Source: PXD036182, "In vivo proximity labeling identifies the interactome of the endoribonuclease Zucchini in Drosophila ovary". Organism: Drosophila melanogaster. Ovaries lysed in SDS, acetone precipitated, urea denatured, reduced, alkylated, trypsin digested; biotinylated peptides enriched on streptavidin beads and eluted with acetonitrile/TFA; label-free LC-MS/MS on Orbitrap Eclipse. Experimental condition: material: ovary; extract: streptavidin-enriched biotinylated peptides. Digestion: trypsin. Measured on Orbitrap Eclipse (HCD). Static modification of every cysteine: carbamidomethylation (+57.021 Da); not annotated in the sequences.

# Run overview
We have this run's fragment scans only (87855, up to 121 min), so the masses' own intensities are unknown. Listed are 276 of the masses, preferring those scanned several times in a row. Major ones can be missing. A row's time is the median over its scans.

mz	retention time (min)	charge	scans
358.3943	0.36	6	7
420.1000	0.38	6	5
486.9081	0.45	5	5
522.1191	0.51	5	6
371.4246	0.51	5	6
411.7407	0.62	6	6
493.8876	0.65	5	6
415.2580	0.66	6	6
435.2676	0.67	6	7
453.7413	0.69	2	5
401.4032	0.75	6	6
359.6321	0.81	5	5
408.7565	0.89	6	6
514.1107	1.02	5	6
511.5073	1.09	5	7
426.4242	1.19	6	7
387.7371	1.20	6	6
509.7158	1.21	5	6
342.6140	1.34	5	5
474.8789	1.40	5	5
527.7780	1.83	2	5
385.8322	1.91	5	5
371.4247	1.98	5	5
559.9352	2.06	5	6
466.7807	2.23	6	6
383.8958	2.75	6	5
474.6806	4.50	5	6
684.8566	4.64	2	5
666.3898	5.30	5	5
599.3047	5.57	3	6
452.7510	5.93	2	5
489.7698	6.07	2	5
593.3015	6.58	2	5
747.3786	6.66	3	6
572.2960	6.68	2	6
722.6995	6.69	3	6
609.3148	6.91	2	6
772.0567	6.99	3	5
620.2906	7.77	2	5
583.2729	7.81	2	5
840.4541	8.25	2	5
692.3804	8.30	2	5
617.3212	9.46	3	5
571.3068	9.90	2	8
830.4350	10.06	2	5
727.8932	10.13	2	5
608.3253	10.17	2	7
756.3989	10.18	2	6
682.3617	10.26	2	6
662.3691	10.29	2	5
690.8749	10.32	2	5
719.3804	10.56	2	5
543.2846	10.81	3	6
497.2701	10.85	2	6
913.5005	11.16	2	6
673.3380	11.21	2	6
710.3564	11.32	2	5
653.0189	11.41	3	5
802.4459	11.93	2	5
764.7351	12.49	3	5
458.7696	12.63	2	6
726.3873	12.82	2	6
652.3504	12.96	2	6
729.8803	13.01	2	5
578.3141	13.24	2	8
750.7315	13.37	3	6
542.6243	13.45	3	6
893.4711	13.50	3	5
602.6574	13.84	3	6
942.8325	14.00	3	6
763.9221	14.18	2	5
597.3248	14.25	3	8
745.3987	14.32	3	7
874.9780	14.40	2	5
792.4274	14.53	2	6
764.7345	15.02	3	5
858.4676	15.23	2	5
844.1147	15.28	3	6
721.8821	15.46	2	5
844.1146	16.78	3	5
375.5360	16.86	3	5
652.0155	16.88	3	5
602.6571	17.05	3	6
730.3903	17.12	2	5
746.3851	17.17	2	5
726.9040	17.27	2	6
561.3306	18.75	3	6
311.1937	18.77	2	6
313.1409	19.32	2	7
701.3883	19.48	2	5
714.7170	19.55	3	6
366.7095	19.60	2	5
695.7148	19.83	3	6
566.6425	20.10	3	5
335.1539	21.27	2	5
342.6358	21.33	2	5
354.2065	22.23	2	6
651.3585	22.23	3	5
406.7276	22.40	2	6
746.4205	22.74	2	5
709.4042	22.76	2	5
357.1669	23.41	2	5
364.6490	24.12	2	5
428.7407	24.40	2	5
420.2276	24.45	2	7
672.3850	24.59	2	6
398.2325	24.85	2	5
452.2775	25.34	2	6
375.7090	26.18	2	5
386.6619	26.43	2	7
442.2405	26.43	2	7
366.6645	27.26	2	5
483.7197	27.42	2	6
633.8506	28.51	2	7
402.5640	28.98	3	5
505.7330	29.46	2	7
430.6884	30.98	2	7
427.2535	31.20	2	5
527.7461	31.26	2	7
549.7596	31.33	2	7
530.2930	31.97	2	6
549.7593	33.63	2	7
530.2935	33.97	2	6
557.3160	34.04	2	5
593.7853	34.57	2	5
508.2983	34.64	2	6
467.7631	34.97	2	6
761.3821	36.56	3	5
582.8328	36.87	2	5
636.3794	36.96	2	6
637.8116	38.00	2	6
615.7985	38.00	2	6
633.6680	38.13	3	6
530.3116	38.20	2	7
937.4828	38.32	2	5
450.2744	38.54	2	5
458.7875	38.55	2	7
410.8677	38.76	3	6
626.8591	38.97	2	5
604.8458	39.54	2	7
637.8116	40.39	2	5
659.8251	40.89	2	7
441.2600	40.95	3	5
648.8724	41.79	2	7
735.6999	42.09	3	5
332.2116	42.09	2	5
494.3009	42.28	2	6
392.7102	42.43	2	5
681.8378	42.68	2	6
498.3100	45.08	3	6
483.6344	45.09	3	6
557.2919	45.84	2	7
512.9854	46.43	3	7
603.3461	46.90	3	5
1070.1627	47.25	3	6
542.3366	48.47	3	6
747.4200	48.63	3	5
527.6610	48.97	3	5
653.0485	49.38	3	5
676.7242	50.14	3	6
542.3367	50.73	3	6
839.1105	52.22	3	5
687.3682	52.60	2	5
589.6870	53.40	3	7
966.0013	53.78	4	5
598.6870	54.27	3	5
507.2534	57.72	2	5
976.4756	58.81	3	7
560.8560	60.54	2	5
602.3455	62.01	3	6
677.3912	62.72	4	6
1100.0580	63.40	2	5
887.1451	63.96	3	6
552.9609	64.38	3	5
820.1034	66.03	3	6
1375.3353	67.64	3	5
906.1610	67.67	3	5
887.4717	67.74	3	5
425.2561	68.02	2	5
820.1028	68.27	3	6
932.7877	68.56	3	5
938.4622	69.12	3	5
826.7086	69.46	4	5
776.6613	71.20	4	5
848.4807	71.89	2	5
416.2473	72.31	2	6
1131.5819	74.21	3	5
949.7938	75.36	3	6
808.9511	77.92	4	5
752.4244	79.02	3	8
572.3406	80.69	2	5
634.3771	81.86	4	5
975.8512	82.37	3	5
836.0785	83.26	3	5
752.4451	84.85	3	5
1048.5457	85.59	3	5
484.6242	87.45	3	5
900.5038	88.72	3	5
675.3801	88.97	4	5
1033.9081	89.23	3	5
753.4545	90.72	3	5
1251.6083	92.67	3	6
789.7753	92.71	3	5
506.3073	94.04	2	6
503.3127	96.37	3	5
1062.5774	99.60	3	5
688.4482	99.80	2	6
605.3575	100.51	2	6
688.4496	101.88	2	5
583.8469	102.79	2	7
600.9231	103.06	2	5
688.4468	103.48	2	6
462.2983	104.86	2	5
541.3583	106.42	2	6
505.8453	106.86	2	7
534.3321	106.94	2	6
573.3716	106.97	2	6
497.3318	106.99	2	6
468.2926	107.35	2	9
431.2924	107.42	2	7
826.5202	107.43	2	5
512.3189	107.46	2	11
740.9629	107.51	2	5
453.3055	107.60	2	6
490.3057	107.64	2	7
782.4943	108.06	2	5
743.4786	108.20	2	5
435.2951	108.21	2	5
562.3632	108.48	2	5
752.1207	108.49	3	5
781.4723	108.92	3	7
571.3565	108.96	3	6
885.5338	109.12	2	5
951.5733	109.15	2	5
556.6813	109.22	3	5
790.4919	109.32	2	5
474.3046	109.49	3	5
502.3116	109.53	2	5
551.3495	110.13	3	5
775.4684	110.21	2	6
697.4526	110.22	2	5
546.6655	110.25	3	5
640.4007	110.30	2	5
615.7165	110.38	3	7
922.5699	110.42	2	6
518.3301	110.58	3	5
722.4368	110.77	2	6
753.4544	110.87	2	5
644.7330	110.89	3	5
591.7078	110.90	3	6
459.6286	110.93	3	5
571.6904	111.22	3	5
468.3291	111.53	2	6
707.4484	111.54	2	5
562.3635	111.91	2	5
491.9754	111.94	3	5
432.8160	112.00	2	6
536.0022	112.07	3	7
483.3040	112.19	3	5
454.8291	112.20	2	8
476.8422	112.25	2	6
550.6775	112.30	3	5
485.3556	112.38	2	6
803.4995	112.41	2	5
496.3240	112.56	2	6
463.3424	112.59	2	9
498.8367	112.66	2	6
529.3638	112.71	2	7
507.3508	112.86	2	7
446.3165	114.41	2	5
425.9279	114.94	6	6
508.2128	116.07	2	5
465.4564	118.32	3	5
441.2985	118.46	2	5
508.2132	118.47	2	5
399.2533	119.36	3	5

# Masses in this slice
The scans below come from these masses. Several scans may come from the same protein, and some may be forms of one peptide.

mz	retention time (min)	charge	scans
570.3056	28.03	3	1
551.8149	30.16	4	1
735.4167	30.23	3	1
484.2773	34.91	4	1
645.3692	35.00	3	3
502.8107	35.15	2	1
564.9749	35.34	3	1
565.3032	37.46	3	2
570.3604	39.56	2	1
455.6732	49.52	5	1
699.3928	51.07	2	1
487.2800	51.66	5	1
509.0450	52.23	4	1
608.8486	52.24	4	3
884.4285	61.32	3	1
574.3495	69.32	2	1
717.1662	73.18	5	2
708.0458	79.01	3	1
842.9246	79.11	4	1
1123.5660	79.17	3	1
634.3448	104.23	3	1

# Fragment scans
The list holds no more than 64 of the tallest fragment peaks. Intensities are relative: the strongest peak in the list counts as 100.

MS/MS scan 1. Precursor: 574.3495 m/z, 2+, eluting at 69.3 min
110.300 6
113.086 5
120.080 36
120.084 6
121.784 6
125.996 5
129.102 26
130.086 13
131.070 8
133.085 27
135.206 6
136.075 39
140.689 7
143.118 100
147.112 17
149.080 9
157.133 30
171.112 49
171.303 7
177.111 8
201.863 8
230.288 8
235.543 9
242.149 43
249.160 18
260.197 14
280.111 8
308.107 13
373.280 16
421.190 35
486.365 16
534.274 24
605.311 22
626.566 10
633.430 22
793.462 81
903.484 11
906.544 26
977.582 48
Marked peaks:
147.112  y1
260.197  y2
373.280  y3
486.365  y4
633.430  y5
793.462  y6
906.544  y7
977.582  y8
171.112  b2
242.149  b3
129.102  y1-H2O
130.086  y1-NH3
143.118  a2
280.111  int(CF-CO)
308.107  int(CF)
421.190  int(ICF)
534.274  int(ICFL)
120.080  immonium F
Interpretation: GIAICFLILK - 0.99
Protein: Ran-binding protein 16 (Ranbp16, Q9GQN0)

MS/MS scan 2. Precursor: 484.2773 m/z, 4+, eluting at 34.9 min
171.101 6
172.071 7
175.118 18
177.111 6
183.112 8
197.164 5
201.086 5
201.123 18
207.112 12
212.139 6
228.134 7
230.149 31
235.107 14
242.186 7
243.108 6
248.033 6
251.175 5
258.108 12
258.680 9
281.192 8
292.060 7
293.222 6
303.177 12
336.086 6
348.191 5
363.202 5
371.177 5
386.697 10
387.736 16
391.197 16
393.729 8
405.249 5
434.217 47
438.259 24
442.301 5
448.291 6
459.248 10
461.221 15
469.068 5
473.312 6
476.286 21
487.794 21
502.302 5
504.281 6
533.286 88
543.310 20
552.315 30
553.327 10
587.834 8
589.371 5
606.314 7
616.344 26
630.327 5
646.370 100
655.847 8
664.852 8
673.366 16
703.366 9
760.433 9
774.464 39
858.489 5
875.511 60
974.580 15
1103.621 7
Marked peaks:
175.118  y1
303.177  y2
434.217  y3
533.286  y4
646.370  y5
774.464  y6
387.736  y6²⁺
875.511  y7
438.259  y7²⁺
974.580  y8
487.794  y8²⁺
1103.621  y9
552.315  y9²⁺
587.834  y10²⁺
616.344  y11²⁺
673.366  y12²⁺
242.186  b2
405.249  b3
476.286  b4
589.371  b5
760.433  b7
858.489  y7-NH3
543.310  y9-H2O²⁺
664.852  y12-NH3²⁺
448.291  a4
172.071  int(NG)
183.112  int(VT-H2O)
201.086  int(AE)
201.123  int(VT)
207.112  int(YA-CO)
212.139  int(TK-H2O)
228.134  int(LN)
230.149  int(TK)
235.107  int(YA)
243.108  int(NGA)
258.108  int(GAE)
348.191  int(YAL)
363.202  int(KYA)
442.301  int(VTKI)
Interpretation: LKYALNGAEVTKIVMQR - 0.99
Protein: Small ribosomal subunit protein eS4 (RpS4, P41042)

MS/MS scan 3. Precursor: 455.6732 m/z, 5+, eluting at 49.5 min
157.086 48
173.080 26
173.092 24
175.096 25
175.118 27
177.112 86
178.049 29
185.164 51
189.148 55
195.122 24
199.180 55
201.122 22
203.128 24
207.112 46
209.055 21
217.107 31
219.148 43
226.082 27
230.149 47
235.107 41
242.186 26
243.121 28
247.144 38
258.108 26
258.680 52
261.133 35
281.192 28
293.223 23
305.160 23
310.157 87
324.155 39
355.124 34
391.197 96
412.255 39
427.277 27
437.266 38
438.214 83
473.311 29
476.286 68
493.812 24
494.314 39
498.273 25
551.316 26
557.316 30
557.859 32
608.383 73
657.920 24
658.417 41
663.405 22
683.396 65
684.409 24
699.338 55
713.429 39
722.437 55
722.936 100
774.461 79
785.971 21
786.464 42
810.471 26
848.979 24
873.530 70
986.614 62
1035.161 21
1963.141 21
Compared with scan 2, the neutral mass is about 340.25 Da heavier. Shared peaks include that scan's b2 and b4. Moved by the same mass, divided by the ion's charge: scan 2's y3 to 774.461 (y6 here), y4 to 873.530 (y7 here), y5 to 986.614 (y8 here), y6²⁺ to 557.859 (y9²⁺ here), y7²⁺ to 608.383 (y10²⁺ here).
Marked peaks:
774.461  y6
873.530  y7
437.266  y7²⁺
986.614  y8
493.812  y8²⁺
557.859  y9²⁺
608.383  y10²⁺
657.920  y11²⁺
722.437  y12²⁺
786.464  y14²⁺
242.186  b2
203.128  b3²⁺
476.286  b4
713.429  y12-H2O²⁺
258.108  int(GAE)
Interpretation: LKYALNGAEVTKIVMQRLVK - 0.99
Protein: Small ribosomal subunit protein eS4 (RpS4, P41042)

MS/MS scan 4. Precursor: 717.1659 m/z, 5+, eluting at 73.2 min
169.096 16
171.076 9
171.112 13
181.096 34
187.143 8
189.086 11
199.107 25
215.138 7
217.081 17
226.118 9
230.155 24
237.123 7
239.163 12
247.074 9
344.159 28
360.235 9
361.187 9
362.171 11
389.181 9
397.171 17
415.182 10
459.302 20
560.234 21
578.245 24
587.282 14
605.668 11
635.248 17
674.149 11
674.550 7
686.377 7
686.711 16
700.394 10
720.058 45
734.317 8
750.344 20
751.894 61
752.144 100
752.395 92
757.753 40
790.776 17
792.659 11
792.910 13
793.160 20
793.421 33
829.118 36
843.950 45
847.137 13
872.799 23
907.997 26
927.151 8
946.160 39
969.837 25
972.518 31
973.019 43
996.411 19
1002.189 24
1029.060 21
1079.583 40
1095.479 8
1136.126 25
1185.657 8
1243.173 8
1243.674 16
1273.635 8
Marked peaks:
360.235  y3
459.302  y4
230.155  y4²⁺
700.394  y11²⁺
793.421  y13²⁺
843.950  y14²⁺
907.997  y15²⁺
605.668  y15³⁺
972.518  y16²⁺
1029.060  y17²⁺
686.377  y17³⁺
1079.583  y18²⁺
720.058  y18³⁺
1136.126  y19²⁺
757.753  y19³⁺
1185.657  y20²⁺
790.776  y20³⁺
1243.173  y21²⁺
829.118  y21³⁺
872.799  y22³⁺
927.151  y23³⁺
946.160  y24³⁺
969.837  y25³⁺
1002.189  y26³⁺
217.081  b2
415.182  b4
578.245  b5
397.171  b4-H2O
560.234  b5-H2O
189.086  a2
169.096  int(PA)
171.112  int(PT-CO)
181.096  int(PT-H2O)
187.143  int(IT-CO)
199.107  int(PT)
215.138  int(IT)
226.118  int(PAG)
247.074  int(MD)
344.159  int(PTY-H2O)
362.171  int(PTY)
389.181  int(YPAG)
587.282  int(PTYPAG)
635.248  int(PAGYMD)
686.711  y17³⁺+i
973.019  y16²⁺+i
1243.674  y21²⁺+i
Interpretation: TDPTYPAGYMDVITLEKTGEFFRLVYDVKGR - 0.99
Protein: Small ribosomal subunit protein eS4 (RpS4, P41042)

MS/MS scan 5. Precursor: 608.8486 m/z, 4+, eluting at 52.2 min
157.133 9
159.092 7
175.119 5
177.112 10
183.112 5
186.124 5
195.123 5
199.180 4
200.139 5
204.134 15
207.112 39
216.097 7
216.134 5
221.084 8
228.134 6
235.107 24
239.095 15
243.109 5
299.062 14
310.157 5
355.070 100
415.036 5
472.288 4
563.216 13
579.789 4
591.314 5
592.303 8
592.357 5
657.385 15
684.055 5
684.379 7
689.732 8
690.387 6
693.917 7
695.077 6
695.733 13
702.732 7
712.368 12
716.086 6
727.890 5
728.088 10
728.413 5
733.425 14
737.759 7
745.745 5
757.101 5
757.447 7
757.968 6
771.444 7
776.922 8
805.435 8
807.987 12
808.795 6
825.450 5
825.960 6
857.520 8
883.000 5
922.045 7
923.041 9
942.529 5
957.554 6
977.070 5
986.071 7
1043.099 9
Marked peaks:
204.134  y2
807.987  y14²⁺
857.520  y15²⁺
922.045  y16²⁺
957.554  y17²⁺
986.071  y18²⁺
1043.099  y19²⁺
695.733  y19³⁺
733.425  y20³⁺
757.101  y21³⁺
235.107  b2
186.124  y2-H2O
977.070  y18-H2O²⁺
207.112  a2
243.109  int(NGA)
Interpretation: YALNGAEVTKIVMQRLVKVDGK - 0.90
Protein: Small ribosomal subunit protein eS4 (RpS4, P41042)

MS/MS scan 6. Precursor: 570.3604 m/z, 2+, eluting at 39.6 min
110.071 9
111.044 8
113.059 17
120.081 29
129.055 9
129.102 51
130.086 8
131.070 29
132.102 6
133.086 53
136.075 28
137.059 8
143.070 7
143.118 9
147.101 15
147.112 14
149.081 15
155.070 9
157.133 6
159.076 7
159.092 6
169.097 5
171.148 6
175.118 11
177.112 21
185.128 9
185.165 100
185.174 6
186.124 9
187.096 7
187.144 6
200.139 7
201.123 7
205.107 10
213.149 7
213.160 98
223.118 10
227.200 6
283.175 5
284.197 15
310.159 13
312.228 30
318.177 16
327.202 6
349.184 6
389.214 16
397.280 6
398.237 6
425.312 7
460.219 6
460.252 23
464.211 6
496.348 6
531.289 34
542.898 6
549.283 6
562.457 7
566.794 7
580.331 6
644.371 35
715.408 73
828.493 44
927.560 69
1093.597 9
Marked peaks:
147.112  y1
318.177  y3
389.214  y4
460.252  y5
531.289  y6
644.371  y7
715.408  y8
828.493  y9
927.560  y10
213.160  b2
312.228  b3
425.312  b4
496.348  b5
129.102  y1-H2O
130.086  y1-NH3
185.165  a2
157.133  int(IA-CO)
185.128  int(IA)
284.197  int(VIA)
327.202  int(ALAA)
397.280  int(VIAL)
Interpretation: LVVIALAAAGNK - 0.99
Protein: Chromosome transmission fidelity 4 (Ctf4, Q494K2)

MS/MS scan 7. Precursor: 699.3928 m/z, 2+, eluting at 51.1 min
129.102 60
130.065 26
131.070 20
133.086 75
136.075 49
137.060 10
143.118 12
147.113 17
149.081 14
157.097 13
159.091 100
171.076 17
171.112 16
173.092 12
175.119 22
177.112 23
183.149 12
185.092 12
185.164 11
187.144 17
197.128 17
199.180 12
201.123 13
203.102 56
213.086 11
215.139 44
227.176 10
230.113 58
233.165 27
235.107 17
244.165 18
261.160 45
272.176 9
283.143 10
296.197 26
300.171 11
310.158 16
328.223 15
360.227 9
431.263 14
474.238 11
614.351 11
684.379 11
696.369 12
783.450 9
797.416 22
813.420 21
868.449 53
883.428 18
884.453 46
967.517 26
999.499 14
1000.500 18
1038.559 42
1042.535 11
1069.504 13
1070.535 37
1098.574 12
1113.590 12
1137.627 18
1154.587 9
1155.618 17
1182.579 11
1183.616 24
Marked peaks:
175.119  y1
696.369  y6
797.416  y7
868.449  y8
967.517  y9
1038.559  y10
1137.627  y11
261.160  b2
360.227  b3
431.263  b4
233.165  a2
Interpretation: FLVAVATSSSFLR - 0.99
Protein: Chromosome transmission fidelity 4 (Ctf4, Q494K2)

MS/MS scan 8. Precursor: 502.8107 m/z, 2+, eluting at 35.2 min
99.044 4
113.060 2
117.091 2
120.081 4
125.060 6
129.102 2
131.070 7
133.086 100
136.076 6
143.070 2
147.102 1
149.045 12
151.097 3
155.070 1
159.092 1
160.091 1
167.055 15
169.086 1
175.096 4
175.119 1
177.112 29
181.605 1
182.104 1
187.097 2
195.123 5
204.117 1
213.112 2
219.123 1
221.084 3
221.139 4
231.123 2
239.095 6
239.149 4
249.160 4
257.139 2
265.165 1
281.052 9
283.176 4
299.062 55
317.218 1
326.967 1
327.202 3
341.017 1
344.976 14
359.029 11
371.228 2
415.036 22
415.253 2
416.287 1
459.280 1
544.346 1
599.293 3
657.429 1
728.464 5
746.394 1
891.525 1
Marked peaks:
317.218  y3
416.287  y4
544.346  y5
657.429  y6
728.464  y7
891.525  y8
129.102  y1-H2O
249.160  a2
136.076  immonium Y
Interpretation: LYALQVGLK - 0.90
Protein: IP15869p (Q29QY8)

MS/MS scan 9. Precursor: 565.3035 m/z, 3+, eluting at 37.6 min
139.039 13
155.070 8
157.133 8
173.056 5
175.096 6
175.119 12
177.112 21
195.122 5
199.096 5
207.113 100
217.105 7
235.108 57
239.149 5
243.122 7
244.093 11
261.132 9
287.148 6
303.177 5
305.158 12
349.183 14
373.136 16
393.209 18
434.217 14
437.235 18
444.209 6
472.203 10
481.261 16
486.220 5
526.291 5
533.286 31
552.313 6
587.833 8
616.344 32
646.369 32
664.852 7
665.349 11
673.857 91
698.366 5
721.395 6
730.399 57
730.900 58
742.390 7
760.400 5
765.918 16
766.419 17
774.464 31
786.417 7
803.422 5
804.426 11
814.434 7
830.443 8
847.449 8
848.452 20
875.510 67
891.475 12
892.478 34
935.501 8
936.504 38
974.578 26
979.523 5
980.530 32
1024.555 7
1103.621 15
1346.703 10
Compared with scan 2, the neutral mass is about 240.19 Da lighter. The peaks in common include that scan's y5, y6, y7, y8, y9, y9²⁺, y10²⁺ and y11²⁺.
Marked peaks:
175.119  y1
303.177  y2
434.217  y3
533.286  y4
646.369  y5
774.464  y6
875.510  y7
974.578  y8
1103.621  y9
552.313  y9²⁺
587.833  y10²⁺
616.344  y11²⁺
1346.703  y12
673.857  y12²⁺
730.399  y13²⁺
765.918  y14²⁺
235.108  b2
760.400  b14²⁺
664.852  y12-H2O²⁺
665.349  y12-NH3²⁺
721.395  y13-H2O²⁺
207.113  a2
847.449  precursor²⁺
173.056  int(N(+0.98)G)
244.093  int(N(+0.98)GA)
373.136  int(N(+0.98)GAE)
730.900  y13²⁺+i
766.419  y14²⁺+i
Interpretation: YALN(+0.98)GAEVTKIVMQR - 0.99
Protein: Small ribosomal subunit protein eS4 (RpS4, P41042)

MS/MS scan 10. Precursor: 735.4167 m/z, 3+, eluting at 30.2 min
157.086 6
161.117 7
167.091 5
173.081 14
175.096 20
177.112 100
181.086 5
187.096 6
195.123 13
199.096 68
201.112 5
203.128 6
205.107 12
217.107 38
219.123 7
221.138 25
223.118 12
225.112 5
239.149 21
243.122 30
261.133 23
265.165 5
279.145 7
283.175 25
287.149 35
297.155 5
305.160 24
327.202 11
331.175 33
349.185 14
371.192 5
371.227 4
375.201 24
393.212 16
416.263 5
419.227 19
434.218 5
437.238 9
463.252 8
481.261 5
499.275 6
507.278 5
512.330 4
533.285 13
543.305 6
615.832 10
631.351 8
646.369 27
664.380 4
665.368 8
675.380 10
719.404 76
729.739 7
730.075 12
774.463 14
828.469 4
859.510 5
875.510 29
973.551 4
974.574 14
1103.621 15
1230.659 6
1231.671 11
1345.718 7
Relative to scan 2, this peptide measures about 270.15 Da heavier. Shared peaks include scan 2's y3, y4, y5, y6, y7, y8 and y9. Shifted by that mass: that scan's b2 to 512.330 (b4 here), b5 to 859.510 (b7 here).
Marked peaks:
434.218  y3
533.285  y4
646.369  y5
774.463  y6
875.510  y7
974.574  y8
1103.621  y9
1231.671  y11
1345.718  y12
512.330  b4
859.510  b7
973.551  b8
1230.659  b11
615.832  b11²⁺
665.368  b12²⁺
543.305  y9-H2O²⁺
507.278  b9-NH3²⁺
729.739  precursor-NH3³⁺
730.075  precursor-NH3³⁺+i
Interpretation: NRLKYALNGAEVTKIVMQR - 0.99
Protein: Small ribosomal subunit protein eS4 (RpS4, P41042)

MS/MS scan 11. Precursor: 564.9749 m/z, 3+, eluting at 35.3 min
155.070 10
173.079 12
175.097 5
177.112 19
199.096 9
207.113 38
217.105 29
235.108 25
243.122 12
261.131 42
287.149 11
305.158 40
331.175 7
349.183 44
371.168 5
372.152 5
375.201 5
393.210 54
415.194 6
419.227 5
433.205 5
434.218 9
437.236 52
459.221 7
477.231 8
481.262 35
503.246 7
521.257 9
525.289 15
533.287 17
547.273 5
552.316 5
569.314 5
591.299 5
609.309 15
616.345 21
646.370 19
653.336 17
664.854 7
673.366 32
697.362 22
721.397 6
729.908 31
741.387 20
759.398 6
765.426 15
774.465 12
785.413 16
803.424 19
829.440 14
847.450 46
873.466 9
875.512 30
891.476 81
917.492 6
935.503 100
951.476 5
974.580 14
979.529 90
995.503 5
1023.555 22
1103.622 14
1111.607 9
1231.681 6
Compared with scan 9, the neutral mass is about 0.99 Da lighter. Recurring here: that scan's y4, y5, y6, y7, y8, y9, y9²⁺ and y11²⁺. Shifted by that mass, divided by the ion's charge: scan 9's y12²⁺ to 673.366, y13²⁺ to 729.908, y14²⁺ to 765.426.
Marked peaks:
434.218  y3
533.287  y4
646.370  y5
774.465  y6
875.512  y7
974.580  y8
1103.622  y9
552.316  y9²⁺
1231.681  y11
616.345  y11²⁺
673.366  y12²⁺
729.908  y13²⁺
765.426  y14²⁺
235.108  b2
664.854  y12-NH3²⁺
721.397  y13-NH3²⁺
207.113  a2
372.152  int(NGAE)
Interpretation: YALNGAEVTKIVMQR - 0.99
Protein: Small ribosomal subunit protein eS4 (RpS4, P41042)

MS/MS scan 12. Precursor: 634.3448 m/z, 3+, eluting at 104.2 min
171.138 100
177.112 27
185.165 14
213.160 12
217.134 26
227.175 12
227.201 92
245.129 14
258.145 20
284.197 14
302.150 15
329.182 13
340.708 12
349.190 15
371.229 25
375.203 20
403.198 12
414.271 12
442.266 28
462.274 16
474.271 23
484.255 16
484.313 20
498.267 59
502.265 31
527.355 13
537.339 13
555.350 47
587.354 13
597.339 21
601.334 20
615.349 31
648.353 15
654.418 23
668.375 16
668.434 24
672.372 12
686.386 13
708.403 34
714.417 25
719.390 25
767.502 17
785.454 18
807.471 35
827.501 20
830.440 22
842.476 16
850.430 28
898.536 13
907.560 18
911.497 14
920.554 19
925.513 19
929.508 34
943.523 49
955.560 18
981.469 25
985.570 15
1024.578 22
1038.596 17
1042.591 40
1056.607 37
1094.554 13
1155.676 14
Marked peaks:
349.190  y3
462.274  y4
648.353  y5
719.390  y6
850.430  y7
981.469  y8
1094.554  y9
498.267  b5
708.403  b7
807.471  b8
920.554  b9
Interpretation: KPTGNPLVLMMAWLMAK - 0.99
Protein: LD15586p (l(2)k09913, Q7K274)

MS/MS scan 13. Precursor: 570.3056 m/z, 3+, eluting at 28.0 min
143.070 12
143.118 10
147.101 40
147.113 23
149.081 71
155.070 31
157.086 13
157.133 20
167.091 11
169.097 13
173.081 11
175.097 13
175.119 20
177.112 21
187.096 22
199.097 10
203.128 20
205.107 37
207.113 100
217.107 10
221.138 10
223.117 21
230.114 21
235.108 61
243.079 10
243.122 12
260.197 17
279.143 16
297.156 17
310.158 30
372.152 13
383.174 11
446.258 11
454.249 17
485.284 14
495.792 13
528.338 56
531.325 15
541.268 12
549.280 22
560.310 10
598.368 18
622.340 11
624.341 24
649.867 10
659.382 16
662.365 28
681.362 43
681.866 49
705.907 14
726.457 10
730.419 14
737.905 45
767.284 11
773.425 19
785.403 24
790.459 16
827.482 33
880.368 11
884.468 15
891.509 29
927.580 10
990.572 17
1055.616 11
Relative to scan 11, the neutral mass is about 15.99 Da heavier. The peaks in common include scan 11's b2. Moved by the same mass: that scan's y4 to 549.280, y5 to 662.365, y6 to 790.459, y7 to 891.509, y8 to 990.572.
Marked peaks:
175.119  y1
549.280  y4
662.365  y5
790.459  y6
891.509  y7
446.258  y7²⁺
990.572  y8
495.792  y8²⁺
560.310  y9²⁺
624.341  y11²⁺
681.362  y12²⁺
737.905  y13²⁺
773.425  y14²⁺
235.108  b2
485.284  y4-CH4SO
598.368  y5-CH4SO
726.457  y6-CH4SO
1055.616  y9-CH4SO
705.907  y13-CH4SO²⁺
207.113  a2
372.152  int(NGAE)
681.866  y12²⁺+i
Interpretation: YALNGAEVTKIVM(+15.99)QR - 0.99
Protein: Small ribosomal subunit protein eS4 (RpS4, P41042)

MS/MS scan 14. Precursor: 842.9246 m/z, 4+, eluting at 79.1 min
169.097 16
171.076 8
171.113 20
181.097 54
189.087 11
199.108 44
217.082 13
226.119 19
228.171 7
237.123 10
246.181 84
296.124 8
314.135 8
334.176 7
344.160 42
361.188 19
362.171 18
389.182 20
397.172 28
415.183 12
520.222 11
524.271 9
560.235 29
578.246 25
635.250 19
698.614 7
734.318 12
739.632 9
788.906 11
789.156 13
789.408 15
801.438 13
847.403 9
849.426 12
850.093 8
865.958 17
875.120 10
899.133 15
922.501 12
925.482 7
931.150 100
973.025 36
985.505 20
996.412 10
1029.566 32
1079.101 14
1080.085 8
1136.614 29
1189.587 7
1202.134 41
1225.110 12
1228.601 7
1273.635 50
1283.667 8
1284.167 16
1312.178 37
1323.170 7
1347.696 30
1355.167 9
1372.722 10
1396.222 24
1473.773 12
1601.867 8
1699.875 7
Compared with scan 4, the neutral mass is about 213.12 Da lighter. Recurring here: scan 4's b2, b4 and b5. Shifted by that mass, divided by the ion's charge: that scan's y4 to 246.181 (y2 here), y15²⁺ to 801.438 (y13²⁺ here), y16²⁺ to 865.958 (y14²⁺ here), y17²⁺ to 922.501 (y15²⁺ here), y18²⁺ to 973.025 (y16²⁺ here).
Marked peaks:
246.181  y2
524.271  y4
1372.722  y11
1473.773  y12
1601.867  y13
801.438  y13²⁺
865.958  y14²⁺
922.501  y15²⁺
973.025  y16²⁺
1029.566  y17²⁺
1079.101  y18²⁺
1136.614  y19²⁺
1202.134  y20²⁺
1283.667  y21²⁺
1312.178  y22²⁺
875.120  y22³⁺
1347.696  y23²⁺
1396.222  y24²⁺
931.150  y24³⁺
985.505  y25³⁺
788.906  y27⁴⁺
217.082  b2
314.135  b3
415.183  b4
578.246  b5
228.171  y2-H2O
296.124  b3-H2O
397.172  b4-H2O
560.235  b5-H2O
189.087  a2
169.097  int(PA)
171.113  int(PT-CO)
181.097  int(PT-H2O)
199.108  int(PT)
226.119  int(PAG)
344.160  int(PTY-H2O)
362.171  int(PTY)
389.182  int(YPAG)
520.222  int(PAGYM)
635.250  int(PAGYMD)
789.156  y27⁴⁺+i
789.408  y27⁴⁺+2i
1284.167  y21²⁺+i
Interpretation: TDPTYPAGYMDVITLEKTGEFFRLVYDVK - 0.99
Protein: Small ribosomal subunit protein eS4 (RpS4, P41042)

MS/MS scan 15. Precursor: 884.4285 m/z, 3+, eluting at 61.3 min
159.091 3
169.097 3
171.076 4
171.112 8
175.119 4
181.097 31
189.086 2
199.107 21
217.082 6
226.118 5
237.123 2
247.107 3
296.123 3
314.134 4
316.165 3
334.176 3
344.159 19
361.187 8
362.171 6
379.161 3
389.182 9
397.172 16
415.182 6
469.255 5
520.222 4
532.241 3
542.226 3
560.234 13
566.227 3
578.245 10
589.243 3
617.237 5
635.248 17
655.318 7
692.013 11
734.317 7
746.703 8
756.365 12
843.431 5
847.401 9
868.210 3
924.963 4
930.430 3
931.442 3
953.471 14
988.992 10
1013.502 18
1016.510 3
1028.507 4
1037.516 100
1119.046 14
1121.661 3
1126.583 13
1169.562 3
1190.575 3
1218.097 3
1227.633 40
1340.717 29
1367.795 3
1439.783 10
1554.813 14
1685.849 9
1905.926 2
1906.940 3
Against scan 14, this peptide measures about 717.41 Da lighter. Shared peaks include that scan's b2, b3, b4 and b5. Moved by the same mass, divided by the ion's charge: scan 14's y11 to 655.318 (y5 here), y12 to 756.365 (y6 here), y20²⁺ to 843.431 (y14²⁺ here), y21²⁺ to 924.963 (y15²⁺ here), y22²⁺ to 953.471 (y16²⁺ here).
Marked peaks:
175.119  y1
469.255  y3
655.318  y5
756.365  y6
1013.502  y8
1126.583  y9
1227.633  y10
1340.717  y11
1439.783  y12
1554.813  y13
1685.849  y14
843.431  y14²⁺
924.963  y15²⁺
1905.926  y16
953.471  y16²⁺
988.992  y17²⁺
1037.516  y18²⁺
1119.046  y19²⁺
1169.562  y20²⁺
1218.097  y21²⁺
217.082  b2
314.134  b3
415.182  b4
578.245  b5
1028.507  y18-H2O²⁺
296.123  b3-H2O
397.172  b4-H2O
560.234  b5-H2O
189.086  a2
169.097  int(PA)
171.112  int(PT-CO)
181.097  int(PT-H2O)
199.107  int(PT)
226.118  int(PAG)
344.159  int(PTY-H2O)
362.171  int(PTY)
389.182  int(YPAG)
520.222  int(PAGYM)
635.248  int(PAGYMD)
1906.940  y16+i
Interpretation: TDPTYPAGYMDVITLEKTGEFFR - 0.99
Protein: Small ribosomal subunit protein eS4 (RpS4, P41042)

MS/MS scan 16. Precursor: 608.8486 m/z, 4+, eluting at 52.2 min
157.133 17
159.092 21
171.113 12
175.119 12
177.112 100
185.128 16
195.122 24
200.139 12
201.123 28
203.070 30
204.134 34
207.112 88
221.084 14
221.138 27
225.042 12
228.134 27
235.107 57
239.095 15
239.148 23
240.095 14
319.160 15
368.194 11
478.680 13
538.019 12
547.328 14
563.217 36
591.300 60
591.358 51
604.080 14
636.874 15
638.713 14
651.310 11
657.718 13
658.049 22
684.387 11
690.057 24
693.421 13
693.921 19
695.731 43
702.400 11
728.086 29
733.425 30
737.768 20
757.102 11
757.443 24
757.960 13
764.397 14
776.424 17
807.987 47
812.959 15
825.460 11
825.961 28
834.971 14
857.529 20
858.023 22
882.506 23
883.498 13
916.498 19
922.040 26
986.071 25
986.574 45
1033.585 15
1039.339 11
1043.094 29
The same precursor as scan 5 and at about the same time. Shared peaks include that scan's y14²⁺, y15²⁺, y16²⁺, y18²⁺, y19²⁺, y19³⁺, y20³⁺ and y21³⁺.
Marked peaks:
204.134  y2
319.160  y3
636.874  y11²⁺
693.421  y12²⁺
807.987  y14²⁺
857.529  y15²⁺
922.040  y16²⁺
638.713  y17³⁺
986.071  y18²⁺
657.718  y18³⁺
1043.094  y19²⁺
695.731  y19³⁺
733.425  y20³⁺
757.102  y21³⁺
235.107  b2
207.112  a2
658.049  y18³⁺+i
693.921  y12²⁺+i
757.443  y21³⁺+i
858.023  y15²⁺+i
986.574  y18²⁺+i
Interpretation: YALNGAEVTKIVMQRLVKVDGK - 0.99
Protein: Small ribosomal subunit protein eS4 (RpS4, P41042)

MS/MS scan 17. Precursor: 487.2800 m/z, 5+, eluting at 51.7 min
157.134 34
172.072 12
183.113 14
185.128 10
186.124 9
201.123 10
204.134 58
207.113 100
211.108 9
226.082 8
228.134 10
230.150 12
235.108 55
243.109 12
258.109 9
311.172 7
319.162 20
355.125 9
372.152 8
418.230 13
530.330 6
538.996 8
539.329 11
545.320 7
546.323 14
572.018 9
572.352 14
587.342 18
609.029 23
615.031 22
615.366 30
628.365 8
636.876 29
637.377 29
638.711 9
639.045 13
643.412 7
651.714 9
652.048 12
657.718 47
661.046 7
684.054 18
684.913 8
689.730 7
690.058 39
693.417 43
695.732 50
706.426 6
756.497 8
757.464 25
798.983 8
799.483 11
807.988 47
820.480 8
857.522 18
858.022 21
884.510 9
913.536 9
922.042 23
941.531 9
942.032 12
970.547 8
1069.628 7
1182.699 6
Same neutral mass as scan 5, at another charge. Recurring here: that scan's b2, y2, y14²⁺, y15²⁺, y16²⁺ and y19³⁺.
Marked peaks:
204.134  y2
319.162  y3
418.230  y4
546.323  y5
587.342  y10²⁺
636.876  y11²⁺
693.417  y12²⁺
757.464  y13²⁺
807.988  y14²⁺
538.996  y14³⁺
857.522  y15²⁺
572.018  y15³⁺
922.042  y16²⁺
615.031  y16³⁺
638.711  y17³⁺
657.718  y18³⁺
695.732  y19³⁺
235.108  b2
186.124  y2-H2O
628.365  y6-NH3
798.983  y14-H2O²⁺
799.483  y14-NH3²⁺
913.536  y16-NH3²⁺
207.113  a2
157.134  int(AL-CO)
172.072  int(NG)
183.113  int(VT-H2O)
185.128  int(AL)
201.123  int(VT)
228.134  int(LN)
230.150  int(TK)
243.109  int(NGA)
258.109  int(GAE)
372.152  int(NGAE)
539.329  y14³⁺+i
572.352  y15³⁺+i
615.366  y16³⁺+i
637.377  y11²⁺+i
639.045  y17³⁺+i
858.022  y15²⁺+i
Interpretation: YALNGAEVTKIVMQRLVKVDGK - 0.99
Protein: Small ribosomal subunit protein eS4 (RpS4, P41042)

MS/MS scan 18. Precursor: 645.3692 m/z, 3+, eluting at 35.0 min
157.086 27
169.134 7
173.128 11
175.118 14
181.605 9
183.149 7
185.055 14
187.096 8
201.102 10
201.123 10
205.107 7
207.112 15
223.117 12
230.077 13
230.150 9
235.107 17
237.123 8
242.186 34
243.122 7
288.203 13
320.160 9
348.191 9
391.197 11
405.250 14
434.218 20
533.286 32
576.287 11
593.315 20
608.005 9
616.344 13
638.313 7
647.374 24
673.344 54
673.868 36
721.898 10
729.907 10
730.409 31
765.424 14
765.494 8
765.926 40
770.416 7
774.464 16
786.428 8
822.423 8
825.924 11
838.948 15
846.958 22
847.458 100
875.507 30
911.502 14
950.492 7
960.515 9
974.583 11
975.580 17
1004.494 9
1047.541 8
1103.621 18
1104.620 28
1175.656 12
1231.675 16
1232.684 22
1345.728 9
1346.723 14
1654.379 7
Same neutral mass as scan 2, in a different charge state and at about the same time. The peaks in common include that scan's y1, y3, y4, y6, y7, y8, y9 and y11²⁺.
Marked peaks:
175.118  y1
434.218  y3
533.286  y4
774.464  y6
875.507  y7
974.583  y8
1103.621  y9
1231.675  y11
616.344  y11²⁺
1345.728  y12
729.907  y13²⁺
765.424  y14²⁺
846.958  y15²⁺
242.186  b2
405.250  b3
960.515  b9
348.191  int(YAL)
1232.684  y11+i
1346.723  y12+i
Interpretation: LKYALNGAEVTKIVMQR - 0.99
Protein: Small ribosomal subunit protein eS4 (RpS4, P41042)

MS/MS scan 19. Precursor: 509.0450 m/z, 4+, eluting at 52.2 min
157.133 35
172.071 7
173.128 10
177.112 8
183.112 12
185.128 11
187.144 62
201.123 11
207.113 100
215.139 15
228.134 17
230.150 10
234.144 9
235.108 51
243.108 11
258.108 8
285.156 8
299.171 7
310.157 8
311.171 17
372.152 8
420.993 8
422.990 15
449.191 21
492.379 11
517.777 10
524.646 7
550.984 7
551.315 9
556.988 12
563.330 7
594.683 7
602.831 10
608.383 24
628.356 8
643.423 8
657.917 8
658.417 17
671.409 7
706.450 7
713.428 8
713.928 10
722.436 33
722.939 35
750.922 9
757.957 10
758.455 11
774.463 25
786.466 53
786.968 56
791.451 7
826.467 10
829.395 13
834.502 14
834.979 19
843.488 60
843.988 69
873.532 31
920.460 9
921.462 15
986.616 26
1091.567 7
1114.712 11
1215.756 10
Against scan 3, the neutral mass is about 241.18 Da lighter. Recurring here: that scan's y6, y7, y8, y10²⁺, y11²⁺, y12²⁺ and y14²⁺. Shifted by that mass: that scan's b4 to 235.108 (b2 here).
Marked peaks:
643.423  y5
774.463  y6
873.532  y7
986.616  y8
1114.712  y9
1215.756  y10
608.383  y10²⁺
657.917  y11²⁺
722.436  y12²⁺
757.957  y13²⁺
786.466  y14²⁺
524.646  y14³⁺
843.488  y15²⁺
235.108  b2
713.428  y12-H2O²⁺
713.928  y12-NH3²⁺
834.979  y15-NH3²⁺
207.113  a2
157.133  int(AL-CO)
172.071  int(NG)
173.128  int(VT-CO)
183.112  int(VT-H2O)
185.128  int(AL)
201.123  int(VT)
228.134  int(LN)
230.150  int(TK)
243.108  int(NGA)
258.108  int(GAE)
285.156  int(LNG)
299.171  int(ALN)
372.152  int(NGAE)
722.939  y12²⁺+i
758.455  y13²⁺+i
786.968  y14²⁺+i
843.988  y15²⁺+i
Interpretation: YALNGAEVTKIVMQRLVK - 0.99
Protein: Small ribosomal subunit protein eS4 (RpS4, P41042)

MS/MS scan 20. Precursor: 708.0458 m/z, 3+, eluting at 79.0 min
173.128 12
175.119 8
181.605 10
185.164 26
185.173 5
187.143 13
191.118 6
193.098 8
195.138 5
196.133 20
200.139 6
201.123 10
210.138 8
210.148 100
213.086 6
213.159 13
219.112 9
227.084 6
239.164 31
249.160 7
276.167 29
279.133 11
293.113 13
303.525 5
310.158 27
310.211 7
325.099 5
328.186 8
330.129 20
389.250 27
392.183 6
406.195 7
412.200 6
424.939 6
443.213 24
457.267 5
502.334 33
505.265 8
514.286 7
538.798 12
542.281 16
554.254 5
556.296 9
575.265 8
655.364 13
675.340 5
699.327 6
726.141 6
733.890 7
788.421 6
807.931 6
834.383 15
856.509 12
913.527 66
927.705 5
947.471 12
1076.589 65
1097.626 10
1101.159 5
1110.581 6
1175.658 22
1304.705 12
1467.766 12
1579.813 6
Marked peaks:
175.119  y1
276.167  y2
389.250  y3
502.334  y4
856.509  y5
913.527  y6
457.267  y6²⁺
1076.589  y7
538.798  y7²⁺
1175.658  y8
1304.705  y9
1467.766  y10
213.159  b2
328.186  b3
443.213  b4
542.281  b5
655.364  b6
947.471  b8
185.164  a2
514.286  a5
293.113  int(YE)
330.129  int(VDD)
392.183  int(YEV)
406.195  int(IYE)
412.200  int(GK(+226.08))
505.265  int(VIYE)
575.265  int(YGK(+226.08))
Interpretation: LVDDVIYEVYGK(+226.08)LITR - 0.90
Protein: Translationally-controlled tumor protein homolog (Tctp, Q9VGS2)

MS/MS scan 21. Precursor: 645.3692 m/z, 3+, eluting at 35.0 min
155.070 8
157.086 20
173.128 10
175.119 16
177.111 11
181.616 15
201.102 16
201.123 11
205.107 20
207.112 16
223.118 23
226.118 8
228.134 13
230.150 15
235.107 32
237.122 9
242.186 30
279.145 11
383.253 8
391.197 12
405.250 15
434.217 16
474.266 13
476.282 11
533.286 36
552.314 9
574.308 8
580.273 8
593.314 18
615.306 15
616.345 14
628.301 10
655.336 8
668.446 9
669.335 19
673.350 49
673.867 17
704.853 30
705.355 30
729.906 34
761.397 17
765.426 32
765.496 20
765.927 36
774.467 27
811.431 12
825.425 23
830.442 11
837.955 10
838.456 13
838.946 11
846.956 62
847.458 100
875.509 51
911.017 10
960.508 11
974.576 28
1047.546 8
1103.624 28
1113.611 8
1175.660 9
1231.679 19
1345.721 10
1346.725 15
The same precursor as scan 18 and at about the same time. Recurring here: scan 18's y8, y9, y11, y11²⁺, y12, y13²⁺, y14²⁺ and y15²⁺.
Marked peaks:
175.119  y1
434.217  y3
533.286  y4
774.467  y6
875.509  y7
974.576  y8
1103.624  y9
552.314  y9²⁺
1231.679  y11
616.345  y11²⁺
1345.721  y12
729.906  y13²⁺
765.426  y14²⁺
846.956  y15²⁺
911.017  y16²⁺
242.186  b2
405.250  b3
476.282  b4
960.508  b9
837.955  y15-H2O²⁺
765.927  y14²⁺+i
838.456  y15-H2O²⁺+i
847.458  y15²⁺+i
1346.725  y12+i
Interpretation: LKYALNGAEVTKIVMQR - 0.99
Protein: Small ribosomal subunit protein eS4 (RpS4, P41042)

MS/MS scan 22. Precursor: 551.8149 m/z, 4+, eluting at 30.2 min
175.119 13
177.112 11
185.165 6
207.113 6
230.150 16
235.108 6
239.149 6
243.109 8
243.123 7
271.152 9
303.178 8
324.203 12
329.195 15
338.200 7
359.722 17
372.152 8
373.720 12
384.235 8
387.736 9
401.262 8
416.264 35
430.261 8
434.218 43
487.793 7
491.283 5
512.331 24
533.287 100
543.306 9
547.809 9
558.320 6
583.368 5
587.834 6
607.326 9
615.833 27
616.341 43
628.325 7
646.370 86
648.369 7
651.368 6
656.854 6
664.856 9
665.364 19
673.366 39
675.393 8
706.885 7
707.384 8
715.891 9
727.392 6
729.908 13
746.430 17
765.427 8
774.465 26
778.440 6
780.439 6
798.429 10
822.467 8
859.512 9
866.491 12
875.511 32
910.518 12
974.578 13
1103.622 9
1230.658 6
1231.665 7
Same neutral mass as scan 10, at another charge and at about the same time. The peaks in common include that scan's b12²⁺, y3, y4, y5, y6, y7, y8 and y9.
Marked peaks:
175.119  y1
303.178  y2
434.218  y3
533.287  y4
646.370  y5
774.465  y6
387.736  y6²⁺
875.511  y7
974.578  y8
487.793  y8²⁺
1103.622  y9
587.834  y10²⁺
616.341  y11²⁺
673.366  y12²⁺
729.908  y13²⁺
765.427  y14²⁺
271.152  b2
384.235  b3
512.331  b4
675.393  b5
338.200  b5²⁺
746.430  b6
373.720  b6²⁺
859.512  b7
430.261  b7²⁺
1230.658  b11
615.833  b11²⁺
665.364  b12²⁺
715.891  b13²⁺
543.306  y9-H2O²⁺
664.856  y12-NH3²⁺
329.195  b5-H2O²⁺
607.326  b11-NH3²⁺
656.854  b12-NH3²⁺
706.885  b13-H2O²⁺
707.384  b13-NH3²⁺
207.113  int(YA-CO)
230.150  int(TK)
235.108  int(YA)
243.109  int(NGA)
372.152  int(NGAE)
1231.665  b11+i
Interpretation: NRLKYALNGAEVTKIVMQR - 0.99
Protein: Small ribosomal subunit protein eS4 (RpS4, P41042)

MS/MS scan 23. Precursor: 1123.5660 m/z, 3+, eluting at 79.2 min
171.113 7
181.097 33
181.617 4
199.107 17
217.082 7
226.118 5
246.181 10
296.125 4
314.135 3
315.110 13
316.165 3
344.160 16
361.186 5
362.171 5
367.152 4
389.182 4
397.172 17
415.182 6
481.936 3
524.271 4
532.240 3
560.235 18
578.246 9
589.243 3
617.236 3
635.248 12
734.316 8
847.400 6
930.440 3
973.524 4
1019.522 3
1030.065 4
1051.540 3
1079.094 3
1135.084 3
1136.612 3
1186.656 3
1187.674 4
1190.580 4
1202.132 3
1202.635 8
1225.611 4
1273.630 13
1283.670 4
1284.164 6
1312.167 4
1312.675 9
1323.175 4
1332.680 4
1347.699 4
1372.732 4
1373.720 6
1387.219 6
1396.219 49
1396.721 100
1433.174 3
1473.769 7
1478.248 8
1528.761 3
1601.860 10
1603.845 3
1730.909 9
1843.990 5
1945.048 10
The same neutral mass as scan 14, at another charge and at about the same time. Recurring here: scan 14's y13, y18²⁺, y19²⁺, y20²⁺, y21²⁺, y22²⁺, y23²⁺ and y24²⁺.
Marked peaks:
246.181  y2
524.271  y4
1186.656  y9
1372.732  y11
1473.769  y12
1601.860  y13
1730.909  y14
1843.990  y15
1945.048  y16
1079.094  y18²⁺
1136.612  y19²⁺
1202.132  y20²⁺
1283.670  y21²⁺
1312.167  y22²⁺
1347.699  y23²⁺
1396.219  y24²⁺
1051.540  y27³⁺
217.082  b2
314.135  b3
415.182  b4
578.246  b5
1387.219  y24-H2O²⁺
296.125  b3-H2O
397.172  b4-H2O
560.235  b5-H2O
226.118  int(PAG)
344.160  int(PTY-H2O)
362.171  int(PTY)
389.182  int(YPAG)
635.248  int(PAGYMD)
1202.635  y20²⁺+i
1284.164  y21²⁺+i
1312.675  y22²⁺+i
1396.721  y24²⁺+i
Interpretation: TDPTYPAGYMDVITLEKTGEFFRLVYDVK - 0.99
Protein: Small ribosomal subunit protein eS4 (RpS4, P41042)

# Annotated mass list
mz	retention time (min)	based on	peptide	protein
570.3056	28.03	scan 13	YALNGAEVTKIVM(+15.99)QR	RpS4
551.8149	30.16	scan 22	NRLKYALNGAEVTKIVMQR	RpS4
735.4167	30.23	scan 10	NRLKYALNGAEVTKIVMQR	RpS4
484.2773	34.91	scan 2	LKYALNGAEVTKIVMQR	RpS4
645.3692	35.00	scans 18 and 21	LKYALNGAEVTKIVMQR	RpS4
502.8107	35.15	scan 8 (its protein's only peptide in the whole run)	LYALQVGLK	IP15869p (Q29QY8) (rests on one peptide)
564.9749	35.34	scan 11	YALNGAEVTKIVMQR	RpS4
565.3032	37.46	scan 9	YALN(+0.98)GAEVTKIVMQR	RpS4
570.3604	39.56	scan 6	LVVIALAAAGNK	Ctf4
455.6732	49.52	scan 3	LKYALNGAEVTKIVMQRLVK	RpS4
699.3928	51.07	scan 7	FLVAVATSSSFLR	Ctf4
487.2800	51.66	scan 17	YALNGAEVTKIVMQRLVKVDGK	RpS4
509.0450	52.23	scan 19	YALNGAEVTKIVMQRLVK	RpS4
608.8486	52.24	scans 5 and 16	YALNGAEVTKIVMQRLVKVDGK	RpS4
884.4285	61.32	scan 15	TDPTYPAGYMDVITLEKTGEFFR	RpS4
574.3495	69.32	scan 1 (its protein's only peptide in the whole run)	GIAICFLILK	Ranbp16 (rests on one peptide)
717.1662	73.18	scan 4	TDPTYPAGYMDVITLEKTGEFFRLVYDVKGR	RpS4
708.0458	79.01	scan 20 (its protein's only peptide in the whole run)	LVDDVIYEVYGK(+226.08)LITR	Tctp (rests on one peptide)
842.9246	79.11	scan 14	TDPTYPAGYMDVITLEKTGEFFRLVYDVK	RpS4
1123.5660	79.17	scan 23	TDPTYPAGYMDVITLEKTGEFFRLVYDVK	RpS4
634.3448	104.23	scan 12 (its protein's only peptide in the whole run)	KPTGNPLVLMMAWLMAK	LD15586p (Q7K274) (rests on one peptide)

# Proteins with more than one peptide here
- Scans 2, 3, 4, 5, 9, 10, 11, 13, 14, 15, 16, 17, 18, 19, 21, 22 and 23: 9 peptides of Small ribosomal subunit protein eS4 (RpS4, P41042). These scans cover residues 50-75 and 78-108 of its 261 residues.
- Scans 6 and 7: 2 peptides of Chromosome transmission fidelity 4 (Ctf4, Q494K2). These scans cover residues 469-480 and 500-512 of its 895 residues.